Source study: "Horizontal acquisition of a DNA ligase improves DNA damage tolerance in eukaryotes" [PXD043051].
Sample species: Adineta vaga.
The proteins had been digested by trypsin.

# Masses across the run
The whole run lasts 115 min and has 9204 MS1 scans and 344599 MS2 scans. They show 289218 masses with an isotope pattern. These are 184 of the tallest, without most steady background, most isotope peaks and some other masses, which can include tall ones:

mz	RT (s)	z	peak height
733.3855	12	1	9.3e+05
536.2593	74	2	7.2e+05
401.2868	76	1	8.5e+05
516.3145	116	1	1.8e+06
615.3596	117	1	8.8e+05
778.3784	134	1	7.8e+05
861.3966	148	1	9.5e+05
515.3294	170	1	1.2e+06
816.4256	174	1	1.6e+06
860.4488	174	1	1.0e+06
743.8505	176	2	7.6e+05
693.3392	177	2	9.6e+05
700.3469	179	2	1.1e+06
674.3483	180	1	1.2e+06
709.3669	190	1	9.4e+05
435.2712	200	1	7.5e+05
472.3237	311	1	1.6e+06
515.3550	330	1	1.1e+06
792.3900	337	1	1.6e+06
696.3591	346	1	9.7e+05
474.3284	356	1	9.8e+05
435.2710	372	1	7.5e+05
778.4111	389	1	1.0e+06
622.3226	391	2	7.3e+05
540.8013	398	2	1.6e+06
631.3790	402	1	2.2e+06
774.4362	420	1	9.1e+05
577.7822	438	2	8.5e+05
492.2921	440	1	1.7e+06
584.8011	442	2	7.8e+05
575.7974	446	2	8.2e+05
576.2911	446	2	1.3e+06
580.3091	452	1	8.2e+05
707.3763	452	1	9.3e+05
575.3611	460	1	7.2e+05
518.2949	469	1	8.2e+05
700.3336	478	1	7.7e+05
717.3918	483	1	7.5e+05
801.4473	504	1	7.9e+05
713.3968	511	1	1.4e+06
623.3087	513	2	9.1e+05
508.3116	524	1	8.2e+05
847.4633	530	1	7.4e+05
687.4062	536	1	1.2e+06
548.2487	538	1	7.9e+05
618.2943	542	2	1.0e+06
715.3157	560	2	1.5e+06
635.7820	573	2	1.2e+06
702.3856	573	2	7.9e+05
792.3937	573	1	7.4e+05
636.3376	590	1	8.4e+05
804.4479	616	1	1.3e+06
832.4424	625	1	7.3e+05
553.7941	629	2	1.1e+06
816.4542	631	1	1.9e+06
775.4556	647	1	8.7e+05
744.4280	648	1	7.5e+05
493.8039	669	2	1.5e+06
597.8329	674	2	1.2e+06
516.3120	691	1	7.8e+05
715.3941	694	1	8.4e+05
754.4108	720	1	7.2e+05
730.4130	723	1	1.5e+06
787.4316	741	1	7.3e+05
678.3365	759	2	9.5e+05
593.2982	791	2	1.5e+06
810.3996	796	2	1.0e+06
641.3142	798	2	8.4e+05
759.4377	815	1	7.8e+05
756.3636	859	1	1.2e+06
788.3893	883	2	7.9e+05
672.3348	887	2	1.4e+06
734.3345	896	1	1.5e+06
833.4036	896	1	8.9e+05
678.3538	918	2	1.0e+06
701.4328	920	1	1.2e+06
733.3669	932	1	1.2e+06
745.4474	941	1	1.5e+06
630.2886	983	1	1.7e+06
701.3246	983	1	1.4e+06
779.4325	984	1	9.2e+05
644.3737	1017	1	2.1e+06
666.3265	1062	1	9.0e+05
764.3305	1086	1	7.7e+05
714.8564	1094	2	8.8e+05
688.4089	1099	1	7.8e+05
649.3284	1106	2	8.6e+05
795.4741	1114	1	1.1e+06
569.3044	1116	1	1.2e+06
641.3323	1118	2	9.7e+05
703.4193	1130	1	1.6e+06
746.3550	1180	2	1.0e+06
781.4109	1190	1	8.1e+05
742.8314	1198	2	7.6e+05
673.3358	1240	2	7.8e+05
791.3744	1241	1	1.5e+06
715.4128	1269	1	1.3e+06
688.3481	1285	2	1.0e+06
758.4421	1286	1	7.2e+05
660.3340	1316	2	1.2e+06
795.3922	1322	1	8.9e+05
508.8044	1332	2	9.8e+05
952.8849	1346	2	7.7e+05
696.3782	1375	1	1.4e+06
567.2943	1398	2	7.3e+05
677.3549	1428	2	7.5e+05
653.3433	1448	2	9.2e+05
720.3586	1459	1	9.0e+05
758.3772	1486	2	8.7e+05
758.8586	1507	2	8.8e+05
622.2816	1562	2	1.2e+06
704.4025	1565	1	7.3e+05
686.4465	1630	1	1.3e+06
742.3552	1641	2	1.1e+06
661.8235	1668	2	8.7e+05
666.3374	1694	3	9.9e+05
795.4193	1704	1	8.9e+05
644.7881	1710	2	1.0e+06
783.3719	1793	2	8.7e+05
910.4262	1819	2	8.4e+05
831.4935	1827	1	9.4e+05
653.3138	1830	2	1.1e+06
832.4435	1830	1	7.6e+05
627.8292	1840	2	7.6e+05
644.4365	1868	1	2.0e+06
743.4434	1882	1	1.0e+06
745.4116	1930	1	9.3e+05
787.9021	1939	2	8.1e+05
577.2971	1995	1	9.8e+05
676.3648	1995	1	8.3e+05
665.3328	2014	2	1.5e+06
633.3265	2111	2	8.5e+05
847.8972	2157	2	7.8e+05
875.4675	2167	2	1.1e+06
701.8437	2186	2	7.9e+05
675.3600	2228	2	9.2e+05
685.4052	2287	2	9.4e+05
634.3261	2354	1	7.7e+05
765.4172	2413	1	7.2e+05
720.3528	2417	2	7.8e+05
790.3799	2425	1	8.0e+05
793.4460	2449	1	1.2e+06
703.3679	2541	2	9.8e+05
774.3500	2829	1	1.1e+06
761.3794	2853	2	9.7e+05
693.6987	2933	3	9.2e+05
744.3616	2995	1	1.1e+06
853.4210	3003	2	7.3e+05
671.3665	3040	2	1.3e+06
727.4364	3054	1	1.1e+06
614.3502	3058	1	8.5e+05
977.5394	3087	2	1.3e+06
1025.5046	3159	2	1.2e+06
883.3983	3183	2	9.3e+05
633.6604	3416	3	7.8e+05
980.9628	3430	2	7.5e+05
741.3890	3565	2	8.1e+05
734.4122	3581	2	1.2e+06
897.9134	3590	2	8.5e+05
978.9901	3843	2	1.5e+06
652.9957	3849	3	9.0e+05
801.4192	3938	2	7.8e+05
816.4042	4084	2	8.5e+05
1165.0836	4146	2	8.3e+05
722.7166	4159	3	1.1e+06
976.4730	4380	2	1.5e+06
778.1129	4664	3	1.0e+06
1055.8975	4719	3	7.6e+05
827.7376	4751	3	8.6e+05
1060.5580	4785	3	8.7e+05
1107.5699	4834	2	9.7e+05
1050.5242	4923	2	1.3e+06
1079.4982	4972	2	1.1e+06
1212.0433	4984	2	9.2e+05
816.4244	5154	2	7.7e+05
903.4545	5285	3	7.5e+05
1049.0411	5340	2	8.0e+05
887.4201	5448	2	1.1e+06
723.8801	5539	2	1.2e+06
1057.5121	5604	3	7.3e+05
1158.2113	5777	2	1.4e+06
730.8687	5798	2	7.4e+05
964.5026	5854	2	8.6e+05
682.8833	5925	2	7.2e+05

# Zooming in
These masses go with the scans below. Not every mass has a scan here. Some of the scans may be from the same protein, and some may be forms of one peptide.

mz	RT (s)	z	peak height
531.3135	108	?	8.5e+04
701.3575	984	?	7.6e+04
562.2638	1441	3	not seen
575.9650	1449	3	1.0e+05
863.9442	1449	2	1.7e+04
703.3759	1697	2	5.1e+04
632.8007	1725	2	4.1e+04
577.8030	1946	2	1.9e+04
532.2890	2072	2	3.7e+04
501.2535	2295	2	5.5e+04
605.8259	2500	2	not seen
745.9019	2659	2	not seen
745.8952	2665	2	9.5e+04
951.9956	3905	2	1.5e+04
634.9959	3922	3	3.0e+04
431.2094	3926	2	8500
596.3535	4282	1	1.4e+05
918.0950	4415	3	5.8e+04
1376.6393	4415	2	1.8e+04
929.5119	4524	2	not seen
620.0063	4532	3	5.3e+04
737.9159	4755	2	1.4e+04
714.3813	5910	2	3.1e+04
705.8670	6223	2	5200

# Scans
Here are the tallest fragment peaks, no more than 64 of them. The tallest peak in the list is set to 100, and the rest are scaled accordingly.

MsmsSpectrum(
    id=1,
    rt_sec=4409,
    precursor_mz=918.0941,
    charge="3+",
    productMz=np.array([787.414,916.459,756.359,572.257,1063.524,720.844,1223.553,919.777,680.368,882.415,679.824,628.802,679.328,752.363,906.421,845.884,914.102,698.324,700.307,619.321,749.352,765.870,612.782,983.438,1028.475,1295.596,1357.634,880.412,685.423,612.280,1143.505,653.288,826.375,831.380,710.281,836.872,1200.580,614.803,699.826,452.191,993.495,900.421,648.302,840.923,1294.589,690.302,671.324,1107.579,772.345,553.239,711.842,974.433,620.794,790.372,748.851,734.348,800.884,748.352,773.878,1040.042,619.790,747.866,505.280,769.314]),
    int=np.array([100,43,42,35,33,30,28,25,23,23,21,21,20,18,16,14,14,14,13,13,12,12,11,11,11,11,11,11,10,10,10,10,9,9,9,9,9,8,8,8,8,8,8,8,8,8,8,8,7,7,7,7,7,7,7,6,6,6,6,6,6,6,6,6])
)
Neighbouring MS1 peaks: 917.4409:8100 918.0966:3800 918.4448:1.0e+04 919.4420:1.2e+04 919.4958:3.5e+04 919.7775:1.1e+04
Putative peptide: ANHETFSIQDITNACFEP(ox)VNQMVK (probable, 85%)
Protein: Tubulin alpha chain (EDS130_LOCUS6603, A0A813VGC1, Adineta ricciae)
Explained peaks: 572.257 -> b10++, 882.415 -> b8-H2O, 679.824 -> b12++ isotope, 628.802 -> b11++, 679.328 -> b12++, 698.324 -> y12++, 700.307 -> b6, 619.321 -> y5, 1028.475 -> b9, 1357.634 -> b12, 1143.505 -> b10, 452.191 -> b4, 900.421 -> b8, 1294.589 -> b23-H2O++, 553.239 -> b5, 748.851 -> y13++, 619.790 -> b11-H2O++, 505.280 -> y4, 769.314 -> b7-H2O

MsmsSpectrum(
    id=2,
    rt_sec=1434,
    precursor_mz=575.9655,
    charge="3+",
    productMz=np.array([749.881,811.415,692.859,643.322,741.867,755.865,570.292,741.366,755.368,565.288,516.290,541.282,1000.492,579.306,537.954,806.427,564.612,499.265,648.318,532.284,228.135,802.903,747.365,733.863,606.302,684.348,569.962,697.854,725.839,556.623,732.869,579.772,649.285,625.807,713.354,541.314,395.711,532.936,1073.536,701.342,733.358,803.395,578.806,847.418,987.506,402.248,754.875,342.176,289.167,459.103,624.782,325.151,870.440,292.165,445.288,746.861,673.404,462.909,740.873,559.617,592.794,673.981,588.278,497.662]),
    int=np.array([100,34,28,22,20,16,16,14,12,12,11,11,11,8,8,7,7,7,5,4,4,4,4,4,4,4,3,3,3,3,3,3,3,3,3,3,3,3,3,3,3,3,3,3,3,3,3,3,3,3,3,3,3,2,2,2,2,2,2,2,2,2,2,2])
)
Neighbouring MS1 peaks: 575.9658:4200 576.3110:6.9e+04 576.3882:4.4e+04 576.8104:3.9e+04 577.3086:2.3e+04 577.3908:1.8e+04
Putative peptide: NLNVERPSYHNLNR (confident, 99%)
Protein: Tubulin alpha chain (EDS130_LOCUS6603, A0A813VGC1, Adineta ricciae)
Explained peaks: 749.881 -> y12++, 692.859 -> y11++, 643.322 -> y10++, 741.867 -> y12-NH3++ isotope, 570.292 -> b5, 741.366 -> y12-NH3++, 516.290 -> y4, 1000.492 -> y8, 537.954 -> y13+++, 806.427 -> y13++, 499.265 -> y4-NH3, 228.135 -> b2, 684.348 -> y11-NH3++, 569.962 -> parent-H2O+++, 1073.536 -> b9, 578.806 -> y9++, 402.248 -> y3, 342.176 -> b3, 289.167 -> y2, 325.151 -> b3-NH3, 740.873 -> y12-H2O++

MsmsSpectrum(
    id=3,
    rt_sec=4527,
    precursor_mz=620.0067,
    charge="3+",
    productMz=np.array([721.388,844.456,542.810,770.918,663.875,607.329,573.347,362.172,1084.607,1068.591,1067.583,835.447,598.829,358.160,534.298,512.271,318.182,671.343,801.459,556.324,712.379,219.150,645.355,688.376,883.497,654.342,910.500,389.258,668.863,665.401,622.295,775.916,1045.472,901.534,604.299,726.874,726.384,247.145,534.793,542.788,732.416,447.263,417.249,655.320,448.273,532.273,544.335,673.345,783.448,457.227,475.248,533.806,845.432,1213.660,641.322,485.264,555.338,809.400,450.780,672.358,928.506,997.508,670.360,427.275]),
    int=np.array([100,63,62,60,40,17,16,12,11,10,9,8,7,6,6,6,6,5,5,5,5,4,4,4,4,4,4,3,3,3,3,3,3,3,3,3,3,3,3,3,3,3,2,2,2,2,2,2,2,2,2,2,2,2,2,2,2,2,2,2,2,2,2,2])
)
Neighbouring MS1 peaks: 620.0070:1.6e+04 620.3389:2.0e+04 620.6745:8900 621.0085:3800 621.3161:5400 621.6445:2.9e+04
Putative peptide: AVFVDLEPSVIDEIRR (confident, 99%)
Protein: Tubulin alpha chain (EDS130_LOCUS6603, A0A813VGC1, Adineta ricciae)
Explained peaks: 721.388 -> y12++, 844.456 -> y14++, 542.810 -> y9++, 770.918 -> y13++, 663.875 -> y11++, 607.329 -> y10++, 573.347 -> y4, 362.172 -> int. FVD, 1084.607 -> y9, 1068.591 -> y9-NH3 isotope, 1067.583 -> y9-NH3, 835.447 -> y14-H2O++, 358.160 -> int. DLE, 534.298 -> y9-NH3++, 512.271 -> int. PSVID, 318.182 -> b3, 671.343 -> y5-NH3, 801.459 -> y6, 556.324 -> y4-NH3, 712.379 -> y12-H2O++, 219.150 -> int. VF-CO, 645.355 -> b6, 688.376 -> y5, 883.497 -> y7-NH3, 389.258 -> a4, 247.145 -> int. VF, 417.249 -> b4, 532.273 -> b5, 783.448 -> y6-H2O, 457.227 -> int. VDLE, 533.806 -> y9-H2O++, 1213.660 -> y10, 555.338 -> y4-H2O, 670.360 -> y5-H2O, 427.275 -> y3-NH3

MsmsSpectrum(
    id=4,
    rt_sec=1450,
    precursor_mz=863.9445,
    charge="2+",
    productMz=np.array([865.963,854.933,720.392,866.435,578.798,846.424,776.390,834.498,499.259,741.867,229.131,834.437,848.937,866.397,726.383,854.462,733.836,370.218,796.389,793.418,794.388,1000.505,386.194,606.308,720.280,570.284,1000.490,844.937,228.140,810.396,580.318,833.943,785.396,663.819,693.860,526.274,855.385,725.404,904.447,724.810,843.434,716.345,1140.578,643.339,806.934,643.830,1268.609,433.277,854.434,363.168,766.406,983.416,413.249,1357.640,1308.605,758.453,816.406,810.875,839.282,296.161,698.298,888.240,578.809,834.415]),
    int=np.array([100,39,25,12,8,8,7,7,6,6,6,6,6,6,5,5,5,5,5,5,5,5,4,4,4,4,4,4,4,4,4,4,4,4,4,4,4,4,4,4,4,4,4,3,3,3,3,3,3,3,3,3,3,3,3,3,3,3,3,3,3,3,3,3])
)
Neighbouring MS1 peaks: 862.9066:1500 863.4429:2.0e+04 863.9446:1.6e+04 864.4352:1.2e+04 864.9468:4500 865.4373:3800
Putative peptide: NLNVERPSYHNLNR isolated at M+1 (possible, 60%)
Protein: Tubulin alpha chain (EDS130_LOCUS6603, A0A813VGC1, Adineta ricciae), if the peptide is right
Explained peaks: 854.933 -> parent-H2O++ isotope, 578.798 -> y9++, 499.259 -> y4-NH3, 726.383 -> b6, 570.284 -> b5, 1000.490 -> y8, 1268.609 -> y10-NH3, 854.434 -> parent-H2O++, 816.406 -> y6

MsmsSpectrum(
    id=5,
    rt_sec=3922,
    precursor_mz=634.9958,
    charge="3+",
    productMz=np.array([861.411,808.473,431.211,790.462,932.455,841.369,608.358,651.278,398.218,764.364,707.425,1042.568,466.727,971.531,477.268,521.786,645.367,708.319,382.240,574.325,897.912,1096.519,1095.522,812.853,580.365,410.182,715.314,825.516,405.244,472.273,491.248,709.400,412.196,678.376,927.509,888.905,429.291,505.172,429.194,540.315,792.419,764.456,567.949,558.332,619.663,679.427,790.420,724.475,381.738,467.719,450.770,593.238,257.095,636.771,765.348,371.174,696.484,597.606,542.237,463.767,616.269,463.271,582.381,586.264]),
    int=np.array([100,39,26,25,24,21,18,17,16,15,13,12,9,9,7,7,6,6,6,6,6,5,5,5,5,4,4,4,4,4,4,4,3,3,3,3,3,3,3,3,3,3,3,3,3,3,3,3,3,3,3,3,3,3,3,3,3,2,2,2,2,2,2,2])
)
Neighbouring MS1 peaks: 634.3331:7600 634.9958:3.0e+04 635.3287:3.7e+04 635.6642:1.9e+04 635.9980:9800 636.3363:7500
Putative peptide: IHFPLVTYAPIC(cam)SQEK (confident, 99%)
Protein: Tubulin alpha chain (EDS130_LOCUS6603, A0A813VGC1, Adineta ricciae)
Explained peaks: 861.411 -> y7, 808.473 -> b7, 431.211 -> y7++, 790.462 -> b7-H2O, 932.455 -> y8, 608.358 -> b5, 651.278 -> y5, 398.218 -> b3, 764.364 -> y6, 707.425 -> b6, 1042.568 -> b9, 466.727 -> y8++, 971.531 -> b8, 477.268 -> b4-H2O, 521.786 -> b9++, 574.325 -> int. PLVTY, 1096.519 -> y9 isotope, 1095.522 -> y9, 580.365 -> a5, 715.314 -> int. PIC(cam)SQE, 491.248 -> y4, 505.172 -> int. C(cam)SQE, 679.427 -> a6, 371.174 -> int. PIC(cam), 586.264 -> int. PIC(cam)SQ

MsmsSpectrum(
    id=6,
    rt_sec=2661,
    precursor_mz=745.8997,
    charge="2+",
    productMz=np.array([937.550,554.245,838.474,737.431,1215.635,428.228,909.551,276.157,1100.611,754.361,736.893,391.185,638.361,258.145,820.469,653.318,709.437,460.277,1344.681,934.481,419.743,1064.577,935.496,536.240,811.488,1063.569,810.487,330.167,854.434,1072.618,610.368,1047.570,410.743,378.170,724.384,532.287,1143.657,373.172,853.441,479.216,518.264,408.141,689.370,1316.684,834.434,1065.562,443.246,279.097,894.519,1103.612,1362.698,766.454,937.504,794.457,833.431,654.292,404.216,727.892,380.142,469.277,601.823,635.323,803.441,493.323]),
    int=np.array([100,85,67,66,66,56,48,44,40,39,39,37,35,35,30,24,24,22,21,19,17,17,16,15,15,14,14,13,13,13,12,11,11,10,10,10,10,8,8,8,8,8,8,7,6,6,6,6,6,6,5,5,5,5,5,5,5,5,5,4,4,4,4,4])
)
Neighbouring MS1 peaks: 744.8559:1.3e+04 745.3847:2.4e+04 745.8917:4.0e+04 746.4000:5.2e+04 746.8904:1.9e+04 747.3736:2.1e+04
Putative peptide: (ac)-AASRPLVTVYDEK (confident, 99%)
Protein: Large ribosomal subunit protein uL4 C-terminal domain-containing protein (EDS130_LOCUS10394, A0A814ADY4, Adineta ricciae)
Explained peaks: 937.550 -> b9, 554.245 -> y4, 838.474 -> b8, 737.431 -> b7, 1215.635 -> b11, 428.228 -> b4, 909.551 -> a9, 276.157 -> y2, 1100.611 -> b10, 754.361 -> y6, 736.893 -> parent-H2O++, 391.185 -> y3, 638.361 -> b6, 258.145 -> y2-H2O, 820.469 -> b8-H2O, 653.318 -> y5, 709.437 -> a7, 460.277 -> b9-H2O++, 1344.681 -> b12, 419.743 -> b8++, 1064.577 -> y9 isotope, 536.240 -> y4-H2O, 1063.569 -> y9, 810.487 -> a8, 1072.618 -> a10, 610.368 -> a6, 410.743 -> b8-H2O++, 532.287 -> y9++, 373.172 -> y3-H2O, 853.441 -> y7, 479.216 -> int. TVYD, 408.141 -> int. YDE, 689.370 -> y12++, 1316.684 -> a12, 279.097 -> int. YD, 469.277 -> b9++, 601.823 -> y10-NH3++

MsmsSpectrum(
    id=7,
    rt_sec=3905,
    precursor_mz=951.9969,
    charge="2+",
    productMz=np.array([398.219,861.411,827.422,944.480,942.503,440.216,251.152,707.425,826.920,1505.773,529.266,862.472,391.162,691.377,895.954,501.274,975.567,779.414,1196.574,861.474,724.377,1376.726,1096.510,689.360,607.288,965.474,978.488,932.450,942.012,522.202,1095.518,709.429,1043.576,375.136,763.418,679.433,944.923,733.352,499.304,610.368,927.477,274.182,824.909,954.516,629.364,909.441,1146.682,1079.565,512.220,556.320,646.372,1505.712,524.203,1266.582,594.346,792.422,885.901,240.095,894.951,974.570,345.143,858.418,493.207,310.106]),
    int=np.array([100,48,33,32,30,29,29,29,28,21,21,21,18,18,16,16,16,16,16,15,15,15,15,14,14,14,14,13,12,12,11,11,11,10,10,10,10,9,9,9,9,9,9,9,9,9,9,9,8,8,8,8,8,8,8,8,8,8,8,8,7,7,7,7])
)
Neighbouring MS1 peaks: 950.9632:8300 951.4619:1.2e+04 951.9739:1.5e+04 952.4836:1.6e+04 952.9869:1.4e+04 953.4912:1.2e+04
Same neutral mass as scan 5, in a different charge state and at about the same time. Recurring here: scan 5's b3, b6, y7, y8 and y9.
Putative peptide: IHFPLVTYAPIC(cam)SQEK (probable, 90%)
Protein: Tubulin alpha chain (EDS130_LOCUS6603, A0A813VGC1, Adineta ricciae)
Explained peaks: 398.219 -> b3, 861.411 -> y7, 827.422 -> y14++ isotope, 251.152 -> b2, 707.425 -> b6, 826.920 -> y14++, 1505.773 -> y13, 1196.574 -> y10, 932.450 -> y8, 1095.518 -> y9, 679.433 -> a6, 345.143 -> int. SQE

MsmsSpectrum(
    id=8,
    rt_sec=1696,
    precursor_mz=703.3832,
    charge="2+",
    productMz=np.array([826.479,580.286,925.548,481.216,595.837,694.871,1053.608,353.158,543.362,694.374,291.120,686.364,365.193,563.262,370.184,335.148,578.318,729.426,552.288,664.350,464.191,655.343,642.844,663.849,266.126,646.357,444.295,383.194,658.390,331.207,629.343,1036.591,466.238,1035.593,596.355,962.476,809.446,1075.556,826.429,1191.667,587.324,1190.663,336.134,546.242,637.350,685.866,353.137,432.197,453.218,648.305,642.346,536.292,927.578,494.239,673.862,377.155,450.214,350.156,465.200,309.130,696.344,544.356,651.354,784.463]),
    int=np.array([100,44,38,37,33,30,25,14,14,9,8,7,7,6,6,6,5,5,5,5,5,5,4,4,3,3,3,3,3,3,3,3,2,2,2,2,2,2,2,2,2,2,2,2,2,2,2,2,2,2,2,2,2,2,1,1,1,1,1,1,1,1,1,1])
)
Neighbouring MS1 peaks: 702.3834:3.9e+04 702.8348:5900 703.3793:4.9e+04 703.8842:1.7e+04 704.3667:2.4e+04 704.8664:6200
Putative peptide: no peptide assigned

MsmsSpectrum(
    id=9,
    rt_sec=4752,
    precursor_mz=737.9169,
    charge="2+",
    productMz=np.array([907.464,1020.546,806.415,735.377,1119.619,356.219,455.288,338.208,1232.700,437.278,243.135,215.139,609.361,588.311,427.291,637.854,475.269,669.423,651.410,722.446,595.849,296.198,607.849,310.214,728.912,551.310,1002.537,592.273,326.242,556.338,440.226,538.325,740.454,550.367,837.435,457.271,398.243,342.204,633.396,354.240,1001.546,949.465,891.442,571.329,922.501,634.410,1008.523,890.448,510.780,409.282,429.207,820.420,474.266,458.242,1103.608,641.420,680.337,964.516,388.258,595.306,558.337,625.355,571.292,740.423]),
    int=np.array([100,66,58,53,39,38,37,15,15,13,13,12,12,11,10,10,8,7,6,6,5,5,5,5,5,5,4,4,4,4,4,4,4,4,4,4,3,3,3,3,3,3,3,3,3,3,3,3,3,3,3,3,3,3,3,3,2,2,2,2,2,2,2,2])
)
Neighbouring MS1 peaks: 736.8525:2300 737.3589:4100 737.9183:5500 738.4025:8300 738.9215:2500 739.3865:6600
Putative peptide: EIIVLTAFNAVER (confident, 99%)
Protein: Piezo-type mechanosensitive ion channel component (XAT740_LOCUS34957, A0A815M6G6, Adineta ricciae)
Explained peaks: 907.464 -> y8, 1020.546 -> y9, 806.415 -> y7, 735.377 -> y6, 1119.619 -> y10, 356.219 -> b3, 455.288 -> b4, 338.208 -> b3-H2O, 1232.700 -> y11, 437.278 -> b4-H2O, 243.135 -> b2, 215.139 -> a2, 588.311 -> y5, 427.291 -> a4, 669.423 -> b6, 651.410 -> b6-H2O, 722.446 -> b7-H2O, 607.849 -> y11-H2O++, 728.912 -> parent-H2O++, 551.310 -> y10-H2O++, 1002.537 -> y9-H2O, 326.242 -> int. IIV, 740.454 -> b7, 550.367 -> b5-H2O, 890.448 -> y8-NH3, 510.780 -> y9++, 474.266 -> y4, 641.420 -> a6

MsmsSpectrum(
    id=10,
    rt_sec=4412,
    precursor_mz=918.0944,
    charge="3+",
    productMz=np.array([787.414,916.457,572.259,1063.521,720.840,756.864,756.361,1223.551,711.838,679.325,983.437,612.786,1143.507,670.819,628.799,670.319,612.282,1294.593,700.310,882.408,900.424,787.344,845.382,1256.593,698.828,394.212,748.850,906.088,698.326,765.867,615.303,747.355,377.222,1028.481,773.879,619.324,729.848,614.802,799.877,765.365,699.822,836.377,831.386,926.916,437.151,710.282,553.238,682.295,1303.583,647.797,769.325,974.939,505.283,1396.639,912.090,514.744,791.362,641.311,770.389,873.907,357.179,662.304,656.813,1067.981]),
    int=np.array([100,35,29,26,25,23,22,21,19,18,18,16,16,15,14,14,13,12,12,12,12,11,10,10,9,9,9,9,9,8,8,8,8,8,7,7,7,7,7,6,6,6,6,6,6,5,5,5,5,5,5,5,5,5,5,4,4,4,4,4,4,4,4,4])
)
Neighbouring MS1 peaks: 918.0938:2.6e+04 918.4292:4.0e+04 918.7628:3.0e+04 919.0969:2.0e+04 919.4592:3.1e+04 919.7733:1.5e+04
The same precursor as scan 1 and at about the same time. Shared peaks include that scan's b10, b10++, b11++, b12++, y4, y5, y12++ and y13++.
Putative peptide: ANHETFSIQDITNACFEP(ox)VNQMVK (confident, 98%)
Protein: Tubulin alpha chain (EDS130_LOCUS6603, A0A813VGC1, Adineta ricciae)
Explained peaks: 572.259 -> b10++, 679.325 -> b12++, 1143.507 -> b10, 670.819 -> b12-H2O++ isotope, 628.799 -> b11++, 670.319 -> b12-H2O++, 1294.593 -> b23-H2O++, 700.310 -> b6, 882.408 -> b8-H2O, 900.424 -> b8, 787.344 -> b7, 1256.593 -> b11, 698.828 -> y12++ isotope, 748.850 -> y13++, 698.326 -> y12++, 377.222 -> y3, 1028.481 -> b9, 619.324 -> y5, 553.238 -> b5, 682.295 -> b6-H2O, 1303.583 -> b23++, 769.325 -> b7-H2O, 505.283 -> y4, 912.090 -> parent-H2O+++, 514.744 -> b9++, 641.311 -> y11++, 357.179 -> int. IQD

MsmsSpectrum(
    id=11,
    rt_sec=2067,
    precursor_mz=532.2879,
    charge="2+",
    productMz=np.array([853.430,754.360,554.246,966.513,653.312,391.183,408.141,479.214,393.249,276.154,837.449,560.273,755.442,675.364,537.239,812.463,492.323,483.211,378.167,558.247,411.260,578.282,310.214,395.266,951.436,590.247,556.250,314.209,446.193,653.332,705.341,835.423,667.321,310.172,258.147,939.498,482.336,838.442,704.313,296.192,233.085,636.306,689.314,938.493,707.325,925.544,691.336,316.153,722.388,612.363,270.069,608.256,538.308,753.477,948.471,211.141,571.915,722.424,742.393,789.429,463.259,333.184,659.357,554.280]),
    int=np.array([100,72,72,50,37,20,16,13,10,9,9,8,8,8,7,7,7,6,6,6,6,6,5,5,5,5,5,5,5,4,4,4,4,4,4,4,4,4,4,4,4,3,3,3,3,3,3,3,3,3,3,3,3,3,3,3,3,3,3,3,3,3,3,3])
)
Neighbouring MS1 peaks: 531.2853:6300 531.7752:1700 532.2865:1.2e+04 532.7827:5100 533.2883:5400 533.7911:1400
Relative to scan 6, the neutral mass is about 427.22 Da lighter. Recurring here: that scan's y2, y3, y4, y5, y6 and y7. Moved by the same mass: scan 6's b6 to 211.141 (b2 here), b7 to 310.214 (b3 here), b8 to 411.260 (b4 here).
Putative peptide: PLVTVYDEK (confident, 99%)
Protein: Large ribosomal subunit protein uL4 C-terminal domain-containing protein (EDS130_LOCUS10394, A0A814ADY4, Adineta ricciae)
Explained peaks: 853.430 -> y7, 754.360 -> y6, 554.246 -> y4, 966.513 -> y8, 653.312 -> y5, 391.183 -> y3, 408.141 -> int. YDE, 479.214 -> int. TVYD, 393.249 -> b4-H2O, 276.154 -> y2, 492.323 -> b5-H2O, 378.167 -> int. VYD, 411.260 -> b4, 310.214 -> b3, 314.209 -> int. LVT, 835.423 -> y7-H2O, 258.147 -> y2-H2O, 211.141 -> b2

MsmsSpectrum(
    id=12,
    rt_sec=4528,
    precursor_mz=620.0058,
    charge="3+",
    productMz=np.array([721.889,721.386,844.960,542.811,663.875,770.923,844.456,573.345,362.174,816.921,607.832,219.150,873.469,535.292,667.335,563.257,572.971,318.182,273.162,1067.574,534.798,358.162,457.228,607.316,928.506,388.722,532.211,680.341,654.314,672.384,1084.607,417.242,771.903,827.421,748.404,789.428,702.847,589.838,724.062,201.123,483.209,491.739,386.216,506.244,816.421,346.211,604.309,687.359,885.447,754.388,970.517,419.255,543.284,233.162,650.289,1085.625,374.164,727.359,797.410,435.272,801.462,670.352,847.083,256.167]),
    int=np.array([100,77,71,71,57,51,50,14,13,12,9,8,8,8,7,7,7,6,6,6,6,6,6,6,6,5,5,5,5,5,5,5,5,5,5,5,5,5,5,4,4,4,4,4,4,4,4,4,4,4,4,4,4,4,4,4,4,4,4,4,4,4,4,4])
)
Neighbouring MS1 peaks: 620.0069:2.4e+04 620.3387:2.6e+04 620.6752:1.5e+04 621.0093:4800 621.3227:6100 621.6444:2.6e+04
Same precursor as scan 3 and at about the same time. Recurring here: that scan's y4, y6, y9, y9++, y11++, y12++, y13++ and y14++.
Putative peptide: AVFVDLEPSVIDEIRR (probable, 90%)
Protein: Tubulin alpha chain (EDS130_LOCUS6603, A0A813VGC1, Adineta ricciae)
Explained peaks: 721.889 -> y12++ isotope, 721.386 -> y12++, 844.960 -> y14++ isotope, 542.811 -> y9++, 663.875 -> y11++, 770.923 -> y13++, 844.456 -> y14++, 573.345 -> y4, 362.174 -> int. FVD, 318.182 -> b3, 1067.574 -> y9-NH3, 358.162 -> int. DLE, 457.228 -> int. VDLE, 1084.607 -> y9, 346.211 -> int. VFV, 801.462 -> y6

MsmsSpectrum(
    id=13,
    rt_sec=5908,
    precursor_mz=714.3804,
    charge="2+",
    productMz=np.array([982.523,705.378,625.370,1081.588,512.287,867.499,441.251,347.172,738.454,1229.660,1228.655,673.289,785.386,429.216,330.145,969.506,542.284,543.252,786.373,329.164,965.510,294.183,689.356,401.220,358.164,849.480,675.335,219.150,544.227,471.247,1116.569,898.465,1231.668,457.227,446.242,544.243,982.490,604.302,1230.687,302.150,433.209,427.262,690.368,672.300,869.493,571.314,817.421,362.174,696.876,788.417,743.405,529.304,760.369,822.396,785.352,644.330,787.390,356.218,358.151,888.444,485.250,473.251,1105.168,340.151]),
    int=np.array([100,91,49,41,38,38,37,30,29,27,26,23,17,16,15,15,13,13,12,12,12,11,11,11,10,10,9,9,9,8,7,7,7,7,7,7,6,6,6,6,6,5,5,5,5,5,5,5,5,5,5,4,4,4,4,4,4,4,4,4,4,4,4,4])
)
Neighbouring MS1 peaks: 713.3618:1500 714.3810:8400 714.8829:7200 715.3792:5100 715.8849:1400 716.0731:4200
Putative peptide: QAFVDELLAFFK (confident, 99%)
Protein: Piezo-type mechanosensitive ion channel component (XAT740_LOCUS34957, A0A815M6G6, Adineta ricciae)
Explained peaks: 982.523 -> y8, 705.378 -> parent-H2O++, 625.370 -> y5, 1081.588 -> y9, 512.287 -> y4, 867.499 -> y7, 441.251 -> y3, 347.172 -> b3, 738.454 -> y6, 1229.660 -> y10 isotope, 1228.655 -> y10, 673.289 -> b6-NH3, 785.386 -> b7-H2O, 429.216 -> b4-NH3, 330.145 -> b3-NH3, 969.506 -> b9-H2O, 543.252 -> b5-H2O, 786.373 -> b7-NH3, 329.164 -> b3-H2O, 965.510 -> y8-NH3, 294.183 -> y2, 358.164 -> int. DEL, 849.480 -> y7-H2O, 471.247 -> int. DELL, 1116.569 -> b10-H2O, 898.465 -> b8-H2O, 457.227 -> int. VDEL, 446.242 -> b4, 544.243 -> b5-NH3, 433.209 -> int. AFVD, 672.300 -> b6-H2O, 362.174 -> int. FVD, 356.218 -> int. ELL, 340.151 -> int. DEL-H2O

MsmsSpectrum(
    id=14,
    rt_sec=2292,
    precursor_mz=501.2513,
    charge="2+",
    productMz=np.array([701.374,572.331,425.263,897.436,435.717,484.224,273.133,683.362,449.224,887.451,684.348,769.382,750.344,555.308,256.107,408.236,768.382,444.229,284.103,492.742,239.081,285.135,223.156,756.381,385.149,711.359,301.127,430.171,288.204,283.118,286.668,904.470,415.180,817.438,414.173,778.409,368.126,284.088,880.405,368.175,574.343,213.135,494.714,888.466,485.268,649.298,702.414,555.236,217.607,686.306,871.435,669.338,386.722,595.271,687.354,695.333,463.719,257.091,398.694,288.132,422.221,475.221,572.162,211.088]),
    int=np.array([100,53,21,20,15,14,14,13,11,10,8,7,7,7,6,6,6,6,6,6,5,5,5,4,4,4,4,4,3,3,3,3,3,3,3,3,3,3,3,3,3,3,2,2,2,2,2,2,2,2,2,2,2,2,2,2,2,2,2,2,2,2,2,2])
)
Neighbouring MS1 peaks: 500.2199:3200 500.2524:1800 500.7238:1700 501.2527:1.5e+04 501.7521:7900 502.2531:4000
Putative peptide: NWEFHIR (confident, 99%)
Protein: Uncharacterized protein (JYZ213_LOCUS44759, A0A815V0U7, Adineta steineri)
Explained peaks: 701.374 -> y5, 572.331 -> y4, 425.263 -> y3, 435.717 -> y6-NH3++, 273.133 -> a2, 683.362 -> y5-H2O, 887.451 -> y6, 684.348 -> y5-NH3, 555.308 -> y4-NH3, 408.236 -> y3-NH3, 444.229 -> y6++, 284.103 -> b2-NH3, 492.742 -> parent-NH3++, 285.135 -> int. FH, 301.127 -> b2, 430.171 -> b3, 288.204 -> y2, 283.118 -> b2-H2O, 286.668 -> y4++

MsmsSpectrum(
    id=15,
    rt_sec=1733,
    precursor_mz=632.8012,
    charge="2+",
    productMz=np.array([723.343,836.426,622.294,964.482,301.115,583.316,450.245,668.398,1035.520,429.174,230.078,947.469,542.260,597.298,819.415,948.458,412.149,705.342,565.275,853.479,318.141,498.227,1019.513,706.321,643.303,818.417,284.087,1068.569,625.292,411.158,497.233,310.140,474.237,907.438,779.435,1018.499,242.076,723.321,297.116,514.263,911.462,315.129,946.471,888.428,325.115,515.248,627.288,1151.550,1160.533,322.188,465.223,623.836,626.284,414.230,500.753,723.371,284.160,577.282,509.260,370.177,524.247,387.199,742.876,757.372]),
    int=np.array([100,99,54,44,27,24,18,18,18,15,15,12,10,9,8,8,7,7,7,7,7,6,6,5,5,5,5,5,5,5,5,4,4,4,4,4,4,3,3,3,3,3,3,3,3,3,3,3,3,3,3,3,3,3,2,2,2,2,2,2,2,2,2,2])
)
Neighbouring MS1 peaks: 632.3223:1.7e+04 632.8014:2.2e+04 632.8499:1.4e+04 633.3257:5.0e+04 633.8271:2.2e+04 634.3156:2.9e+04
Putative peptide: NDAQLTGDQFR (confident, 99%)
Protein: Piezo-type mechanosensitive ion channel component (XAT740_LOCUS34957, A0A815M6G6, Adineta ricciae)
Explained peaks: 723.343 -> y6, 836.426 -> y7, 622.294 -> y5, 964.482 -> y8, 301.115 -> b3, 450.245 -> y3, 1035.520 -> y9, 429.174 -> b4, 230.078 -> b2, 947.469 -> y8-NH3, 542.260 -> b5, 412.149 -> b4-NH3, 705.342 -> y6-H2O, 565.275 -> y4, 706.321 -> y6-NH3, 643.303 -> b6, 818.417 -> y7-H2O, 284.087 -> b3-NH3, 625.292 -> b6-H2O, 411.158 -> b4-H2O, 474.237 -> y8-NH3++, 1018.499 -> y9-NH3, 514.263 -> a5, 315.129 -> int. DAQ, 946.471 -> y8-H2O, 322.188 -> y2, 626.284 -> b6-NH3, 509.260 -> y9-H2O++, 524.247 -> b5-H2O
Likely co-fragmented peptide: VPSQGQPPDIVK [z=2] - 284.160 -> b3, 597.298 -> b6, 668.398 -> y6, 853.479 -> y8, 1019.513 -> b10, 1068.569 -> y10

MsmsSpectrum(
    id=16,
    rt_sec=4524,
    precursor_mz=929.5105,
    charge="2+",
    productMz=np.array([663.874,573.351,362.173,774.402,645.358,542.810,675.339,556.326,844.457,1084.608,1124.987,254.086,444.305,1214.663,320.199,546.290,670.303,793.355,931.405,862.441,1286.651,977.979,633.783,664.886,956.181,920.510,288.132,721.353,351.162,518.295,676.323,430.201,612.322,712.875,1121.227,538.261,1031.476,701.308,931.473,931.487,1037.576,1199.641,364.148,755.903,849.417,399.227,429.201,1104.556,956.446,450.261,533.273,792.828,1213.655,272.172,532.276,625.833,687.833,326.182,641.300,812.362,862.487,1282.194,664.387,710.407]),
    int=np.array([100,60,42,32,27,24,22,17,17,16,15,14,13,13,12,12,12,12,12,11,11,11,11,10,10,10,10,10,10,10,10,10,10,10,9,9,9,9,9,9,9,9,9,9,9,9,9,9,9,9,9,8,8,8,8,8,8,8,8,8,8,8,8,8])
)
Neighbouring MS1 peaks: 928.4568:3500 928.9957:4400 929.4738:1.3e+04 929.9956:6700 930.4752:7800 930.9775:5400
The same neutral mass as scan 3, at another charge and at about the same time. Recurring here: scan 3's b5, b6, y4, y9, y9++, y10, y11++ and y14++.
Putative peptide: AVFVDLEPSVIDEIRR (probable, 90%)
Protein: Tubulin alpha chain (EDS130_LOCUS6603, A0A813VGC1, Adineta ricciae)
Explained peaks: 663.874 -> y11++, 573.351 -> y4, 362.173 -> int. FVD, 774.402 -> b7, 645.358 -> b6, 542.810 -> y9++, 556.326 -> y4-NH3, 844.457 -> y14++, 1084.608 -> y9, 444.305 -> y3, 920.510 -> parent-H2O++, 712.875 -> y12-NH3++, 1213.655 -> y10, 532.276 -> b5

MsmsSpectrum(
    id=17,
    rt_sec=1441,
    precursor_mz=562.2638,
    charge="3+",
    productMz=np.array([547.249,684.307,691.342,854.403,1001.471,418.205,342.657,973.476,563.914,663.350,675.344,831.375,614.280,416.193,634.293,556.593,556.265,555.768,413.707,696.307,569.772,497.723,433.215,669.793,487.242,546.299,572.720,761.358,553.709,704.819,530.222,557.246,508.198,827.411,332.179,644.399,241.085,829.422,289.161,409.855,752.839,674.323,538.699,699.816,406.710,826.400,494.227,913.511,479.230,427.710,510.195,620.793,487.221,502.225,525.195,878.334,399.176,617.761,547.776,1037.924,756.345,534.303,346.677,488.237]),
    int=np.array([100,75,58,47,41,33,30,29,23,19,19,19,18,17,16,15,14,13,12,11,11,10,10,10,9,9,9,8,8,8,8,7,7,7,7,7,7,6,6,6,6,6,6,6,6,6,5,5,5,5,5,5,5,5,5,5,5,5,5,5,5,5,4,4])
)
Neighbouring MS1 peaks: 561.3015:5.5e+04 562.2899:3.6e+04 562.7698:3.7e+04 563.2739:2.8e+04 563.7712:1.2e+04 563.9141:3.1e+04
Putative peptide: not identified

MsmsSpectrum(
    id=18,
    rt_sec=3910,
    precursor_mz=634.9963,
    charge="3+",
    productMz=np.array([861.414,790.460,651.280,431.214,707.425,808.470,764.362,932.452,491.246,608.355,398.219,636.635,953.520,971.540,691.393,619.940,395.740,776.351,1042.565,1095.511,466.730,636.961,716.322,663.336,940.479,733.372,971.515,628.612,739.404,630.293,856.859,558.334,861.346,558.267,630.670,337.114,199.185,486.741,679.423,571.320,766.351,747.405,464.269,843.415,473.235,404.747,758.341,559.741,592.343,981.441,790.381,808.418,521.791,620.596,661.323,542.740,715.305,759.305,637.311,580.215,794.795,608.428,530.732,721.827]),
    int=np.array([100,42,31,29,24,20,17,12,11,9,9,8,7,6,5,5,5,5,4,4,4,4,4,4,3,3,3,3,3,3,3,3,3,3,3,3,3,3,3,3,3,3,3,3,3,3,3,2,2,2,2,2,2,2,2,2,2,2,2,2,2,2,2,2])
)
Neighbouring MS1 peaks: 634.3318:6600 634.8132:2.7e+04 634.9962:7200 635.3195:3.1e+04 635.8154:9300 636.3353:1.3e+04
Same precursor as scan 5 and at about the same time. Shared peaks include scan 5's y4, y5, y6, y7, y7++, y8, y8++ and y9.
Putative peptide: IHFPLVTYAPIC(cam)SQEK (confident, 99%)
Protein: Tubulin alpha chain (EDS130_LOCUS6603, A0A813VGC1, Adineta ricciae)
Explained peaks: 861.414 -> y7, 790.460 -> b7-H2O, 651.280 -> y5, 431.214 -> y7++, 707.425 -> b6, 808.470 -> b7, 764.362 -> y6, 932.452 -> y8, 491.246 -> y4, 608.355 -> b5, 398.219 -> b3, 953.520 -> b8-H2O, 971.540 -> b8, 395.740 -> b7-H2O++, 1042.565 -> b9, 1095.511 -> y9, 466.730 -> y8++, 473.235 -> y4-H2O, 521.791 -> b9++, 715.305 -> int. PIC(cam)SQE

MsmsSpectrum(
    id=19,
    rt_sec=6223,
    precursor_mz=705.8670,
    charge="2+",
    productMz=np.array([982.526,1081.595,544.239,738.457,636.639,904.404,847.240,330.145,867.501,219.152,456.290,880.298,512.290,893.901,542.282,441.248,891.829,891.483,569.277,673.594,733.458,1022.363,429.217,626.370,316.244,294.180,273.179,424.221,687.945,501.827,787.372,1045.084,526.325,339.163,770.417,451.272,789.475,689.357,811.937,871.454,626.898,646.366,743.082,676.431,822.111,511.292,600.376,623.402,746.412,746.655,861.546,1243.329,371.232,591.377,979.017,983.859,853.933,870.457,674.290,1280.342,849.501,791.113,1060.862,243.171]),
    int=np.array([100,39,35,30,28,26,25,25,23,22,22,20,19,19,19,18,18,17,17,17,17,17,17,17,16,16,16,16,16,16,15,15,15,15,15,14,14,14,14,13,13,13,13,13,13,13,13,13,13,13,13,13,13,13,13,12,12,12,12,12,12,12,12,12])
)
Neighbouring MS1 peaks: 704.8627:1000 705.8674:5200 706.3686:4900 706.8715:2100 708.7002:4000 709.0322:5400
Relative to scan 13, this peptide measures about 17.03 Da lighter. Recurring here: that scan's y2, y3, y4, y6, y7, y8 and y9. Shifted by that mass: scan 13's b3 to 330.145, b4 to 429.217.
Putative peptide: (pyro)-QAFVDELLAFFK (confident, 99%)
Protein: Piezo-type mechanosensitive ion channel component (XAT740_LOCUS34957, A0A815M6G6, Adineta ricciae)
Explained peaks: 982.526 -> y8, 1081.595 -> y9, 544.239 -> b5, 738.457 -> y6, 330.145 -> b3, 867.501 -> y7, 512.290 -> y4, 441.248 -> y3, 429.217 -> b4, 294.180 -> y2, 424.221 -> y3-NH3, 849.501 -> y7-H2O

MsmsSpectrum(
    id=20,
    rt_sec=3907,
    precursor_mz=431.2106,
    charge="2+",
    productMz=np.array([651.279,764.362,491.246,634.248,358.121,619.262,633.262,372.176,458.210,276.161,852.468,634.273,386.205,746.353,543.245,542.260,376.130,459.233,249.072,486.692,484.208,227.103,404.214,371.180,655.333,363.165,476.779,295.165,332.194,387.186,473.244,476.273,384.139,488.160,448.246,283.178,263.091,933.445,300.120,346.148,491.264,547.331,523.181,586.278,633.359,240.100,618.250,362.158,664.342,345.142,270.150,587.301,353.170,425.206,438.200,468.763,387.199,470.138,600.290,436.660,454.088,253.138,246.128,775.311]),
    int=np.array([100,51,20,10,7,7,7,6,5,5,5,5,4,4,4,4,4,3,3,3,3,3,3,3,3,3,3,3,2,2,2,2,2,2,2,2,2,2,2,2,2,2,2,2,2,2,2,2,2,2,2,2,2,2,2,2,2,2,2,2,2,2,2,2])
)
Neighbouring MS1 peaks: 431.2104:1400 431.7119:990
Compared with scan 5, this peptide measures about 1041.56 Da lighter. Shared peaks include that scan's y4, y5 and y6.
Putative peptide: PIC(cam)SQEK (confident, 98%)
Protein: Tubulin alpha chain (EDS130_LOCUS6603, A0A813VGC1, Adineta ricciae)
Explained peaks: 651.279 -> y5, 764.362 -> y6, 491.246 -> y4, 634.248 -> y5-NH3, 358.121 -> int. C(cam)SQ-H2O, 633.262 -> y5-H2O, 458.210 -> b4, 276.161 -> y2, 386.205 -> y3-H2O, 746.353 -> y6-H2O, 376.130 -> int. C(cam)SQ, 404.214 -> y3, 371.180 -> b3, 387.186 -> y3-NH3, 473.244 -> y4-H2O, 345.142 -> int. SQE, 353.170 -> b3-H2O, 246.128 -> y4++

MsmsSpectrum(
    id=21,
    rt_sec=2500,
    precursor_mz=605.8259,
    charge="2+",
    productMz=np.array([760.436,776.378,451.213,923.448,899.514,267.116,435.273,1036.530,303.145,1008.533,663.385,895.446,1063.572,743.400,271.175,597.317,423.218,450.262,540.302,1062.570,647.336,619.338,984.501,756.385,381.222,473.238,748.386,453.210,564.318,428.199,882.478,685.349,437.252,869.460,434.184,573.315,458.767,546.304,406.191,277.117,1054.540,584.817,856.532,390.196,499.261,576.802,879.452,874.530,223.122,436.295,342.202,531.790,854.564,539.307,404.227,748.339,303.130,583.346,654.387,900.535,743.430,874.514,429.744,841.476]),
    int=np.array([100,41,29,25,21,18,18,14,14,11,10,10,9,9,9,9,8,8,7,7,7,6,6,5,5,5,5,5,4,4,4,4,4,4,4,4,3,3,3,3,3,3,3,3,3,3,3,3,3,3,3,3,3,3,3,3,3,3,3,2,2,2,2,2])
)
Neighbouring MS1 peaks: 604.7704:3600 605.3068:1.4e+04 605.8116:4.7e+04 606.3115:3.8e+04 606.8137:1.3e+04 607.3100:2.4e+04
Putative peptide: MYRPVEFLR (confident, 99%)
Protein: Uncharacterized protein (VCS650_LOCUS41638, A0A815SJS3, Adineta steineri)
Explained peaks: 760.436 -> y6, 776.378 -> b6, 451.213 -> b3, 923.448 -> b7, 899.514 -> y7-NH3, 267.116 -> a2, 435.273 -> y3, 1036.530 -> b8, 1008.533 -> a8, 663.385 -> y5, 895.446 -> a7, 1063.572 -> y8-NH3 isotope, 271.175 -> y2-NH3, 597.317 -> parent-NH3++, 423.218 -> a3, 450.262 -> y7-NH3++, 540.302 -> y8++, 1062.570 -> y8-NH3, 647.336 -> b5, 619.338 -> a5, 473.238 -> int. PVEF, 748.386 -> a6, 564.318 -> y4, 434.184 -> b3-NH3, 546.304 -> y4-H2O, 277.117 -> int. EF, 531.790 -> y8-NH3++

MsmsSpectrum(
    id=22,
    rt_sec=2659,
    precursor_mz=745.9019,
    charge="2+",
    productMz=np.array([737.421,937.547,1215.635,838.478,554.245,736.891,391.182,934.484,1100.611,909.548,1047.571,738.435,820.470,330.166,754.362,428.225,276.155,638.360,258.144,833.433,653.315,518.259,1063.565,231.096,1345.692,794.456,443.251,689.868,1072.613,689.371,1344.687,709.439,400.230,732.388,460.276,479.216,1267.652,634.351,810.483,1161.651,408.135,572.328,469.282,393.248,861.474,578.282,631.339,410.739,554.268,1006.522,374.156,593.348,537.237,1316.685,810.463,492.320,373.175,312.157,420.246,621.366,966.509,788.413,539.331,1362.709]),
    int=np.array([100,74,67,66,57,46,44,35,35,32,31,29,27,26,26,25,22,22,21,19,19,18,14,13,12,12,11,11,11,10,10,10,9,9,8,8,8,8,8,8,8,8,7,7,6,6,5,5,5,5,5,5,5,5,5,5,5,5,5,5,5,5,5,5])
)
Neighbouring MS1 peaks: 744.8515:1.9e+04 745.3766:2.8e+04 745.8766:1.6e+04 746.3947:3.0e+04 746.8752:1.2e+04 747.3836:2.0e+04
Same precursor as scan 6 and at about the same time. The peaks in common include that scan's b12, y2, y3, y4, y5, y6, y9 and y12++.
Putative peptide: (ac)-AASRPLVTVYDEK (confident, 99%)
Protein: Large ribosomal subunit protein uL4 C-terminal domain-containing protein (EDS130_LOCUS10394, A0A814ADY4, Adineta ricciae)
Explained peaks: 937.547 -> b9, 1215.635 -> b11, 838.478 -> b8, 554.245 -> y4, 736.891 -> parent-H2O++, 391.182 -> y3, 1100.611 -> b10, 909.548 -> a9, 820.470 -> b8-H2O, 754.362 -> y6, 428.225 -> b4, 276.155 -> y2, 638.360 -> b6, 258.144 -> y2-H2O, 653.315 -> y5, 1063.565 -> y9, 1345.692 -> b12 isotope, 689.868 -> y12++ isotope, 1072.613 -> a10, 689.371 -> y12++, 1344.687 -> b12, 400.230 -> a4, 460.276 -> b9-H2O++, 479.216 -> int. TVYD, 810.483 -> a8, 410.739 -> b8-H2O++, 374.156 -> y3-NH3, 1316.685 -> a12, 373.175 -> y3-H2O, 966.509 -> y8

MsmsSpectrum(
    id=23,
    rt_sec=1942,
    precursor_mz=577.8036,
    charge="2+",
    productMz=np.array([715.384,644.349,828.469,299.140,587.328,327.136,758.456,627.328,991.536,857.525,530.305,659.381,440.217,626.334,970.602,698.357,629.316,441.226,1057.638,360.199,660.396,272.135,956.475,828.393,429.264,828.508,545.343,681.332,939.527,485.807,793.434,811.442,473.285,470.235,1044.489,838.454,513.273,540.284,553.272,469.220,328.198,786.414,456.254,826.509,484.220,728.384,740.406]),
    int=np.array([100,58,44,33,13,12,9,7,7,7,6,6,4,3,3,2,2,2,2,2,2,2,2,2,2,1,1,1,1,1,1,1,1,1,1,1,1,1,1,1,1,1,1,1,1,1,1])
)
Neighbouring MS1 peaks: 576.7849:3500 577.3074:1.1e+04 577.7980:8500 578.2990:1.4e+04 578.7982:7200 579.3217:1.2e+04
Putative peptide: YYIAGGGIANR (confident, 99%)
Protein: Piezo-type mechanosensitive ion channel component (XAT740_LOCUS34957, A0A815M6G6, Adineta ricciae)
Explained peaks: 715.384 -> y8, 644.349 -> y7, 828.469 -> y9, 299.140 -> a2, 587.328 -> y6, 327.136 -> b2, 627.328 -> y7-NH3, 991.536 -> y10, 530.305 -> y5, 440.217 -> b3, 698.357 -> y8-NH3, 360.199 -> y3, 272.135 -> y2-NH3, 811.442 -> y9-NH3, 473.285 -> y4, 513.273 -> y5-NH3, 456.254 -> y4-NH3

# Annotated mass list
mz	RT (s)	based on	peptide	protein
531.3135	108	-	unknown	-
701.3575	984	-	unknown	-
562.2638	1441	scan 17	unknown	-
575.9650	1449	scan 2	NLNVERPSYHNLNR	Tubulin alpha chain (A0A813VGC1)
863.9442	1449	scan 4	NLNVERPSYHNLNR isolated at M+1 (uncertain)	Tubulin alpha chain (A0A813VGC1), if the peptide is right
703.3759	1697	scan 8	unknown	-
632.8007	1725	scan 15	NDAQLTGDQFR	Piezo-type mechanosensitive ion channel component (A0A815M6G6)
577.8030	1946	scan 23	YYIAGGGIANR	Piezo-type mechanosensitive ion channel component (A0A815M6G6)
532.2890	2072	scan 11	PLVTVYDEK	Large ribosomal subunit protein uL4 C-terminal domain-containing protein (A0A814ADY4)
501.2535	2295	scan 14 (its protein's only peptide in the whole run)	NWEFHIR	Uncharacterized protein (A0A815V0U7) (rests on one peptide)
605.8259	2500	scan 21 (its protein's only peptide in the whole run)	MYRPVEFLR	Uncharacterized protein (A0A815SJS3) (rests on one peptide)
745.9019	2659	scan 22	(ac)-AASRPLVTVYDEK	Large ribosomal subunit protein uL4 C-terminal domain-containing protein (A0A814ADY4)
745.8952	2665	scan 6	(ac)-AASRPLVTVYDEK	Large ribosomal subunit protein uL4 C-terminal domain-containing protein (A0A814ADY4)
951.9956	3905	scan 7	IHFPLVTYAPIC(cam)SQEK	Tubulin alpha chain (A0A813VGC1)
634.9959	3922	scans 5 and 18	IHFPLVTYAPIC(cam)SQEK	Tubulin alpha chain (A0A813VGC1)
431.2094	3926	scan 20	PIC(cam)SQEK	Tubulin alpha chain (A0A813VGC1)
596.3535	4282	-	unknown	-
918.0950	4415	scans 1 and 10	ANHETFSIQDITNACFEP(ox)VNQMVK	Tubulin alpha chain (A0A813VGC1)
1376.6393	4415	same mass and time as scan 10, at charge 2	ANHETFSIQDITNACFEP(ox)VNQMVK	Tubulin alpha chain (A0A813VGC1)
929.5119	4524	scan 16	AVFVDLEPSVIDEIRR	Tubulin alpha chain (A0A813VGC1)
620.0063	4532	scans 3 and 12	AVFVDLEPSVIDEIRR	Tubulin alpha chain (A0A813VGC1)
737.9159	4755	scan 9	EIIVLTAFNAVER	Piezo-type mechanosensitive ion channel component (A0A815M6G6)
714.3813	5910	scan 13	QAFVDELLAFFK	Piezo-type mechanosensitive ion channel component (A0A815M6G6)
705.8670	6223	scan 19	(pyro)-QAFVDELLAFFK	Piezo-type mechanosensitive ion channel component (A0A815M6G6)

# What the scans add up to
- Scans 1, 2, 3, 5, 7, 10, 12, 16, 18 and 20: 5 peptides of Tubulin alpha chain (EDS130_LOCUS6603, A0A813VGC1, Adineta ricciae). These scans cover residues 73-88, 224-237 and 273-312 of its 460 residues. Scan 4 may belong here too.
- Scans 6, 11 and 22: 2 peptides of Large ribosomal subunit protein uL4 C-terminal domain-containing protein (EDS130_LOCUS10394, A0A814ADY4, Adineta ricciae). These scans cover residues 2-14 of its 407 residues.
- Scans 9, 13, 15, 19 and 23: 4 peptides of Piezo-type mechanosensitive ion channel component (XAT740_LOCUS34957, A0A815M6G6, Adineta ricciae). These scans cover residues 2614-2625, 2631-2654 and 2688-2698 of its 2764 residues.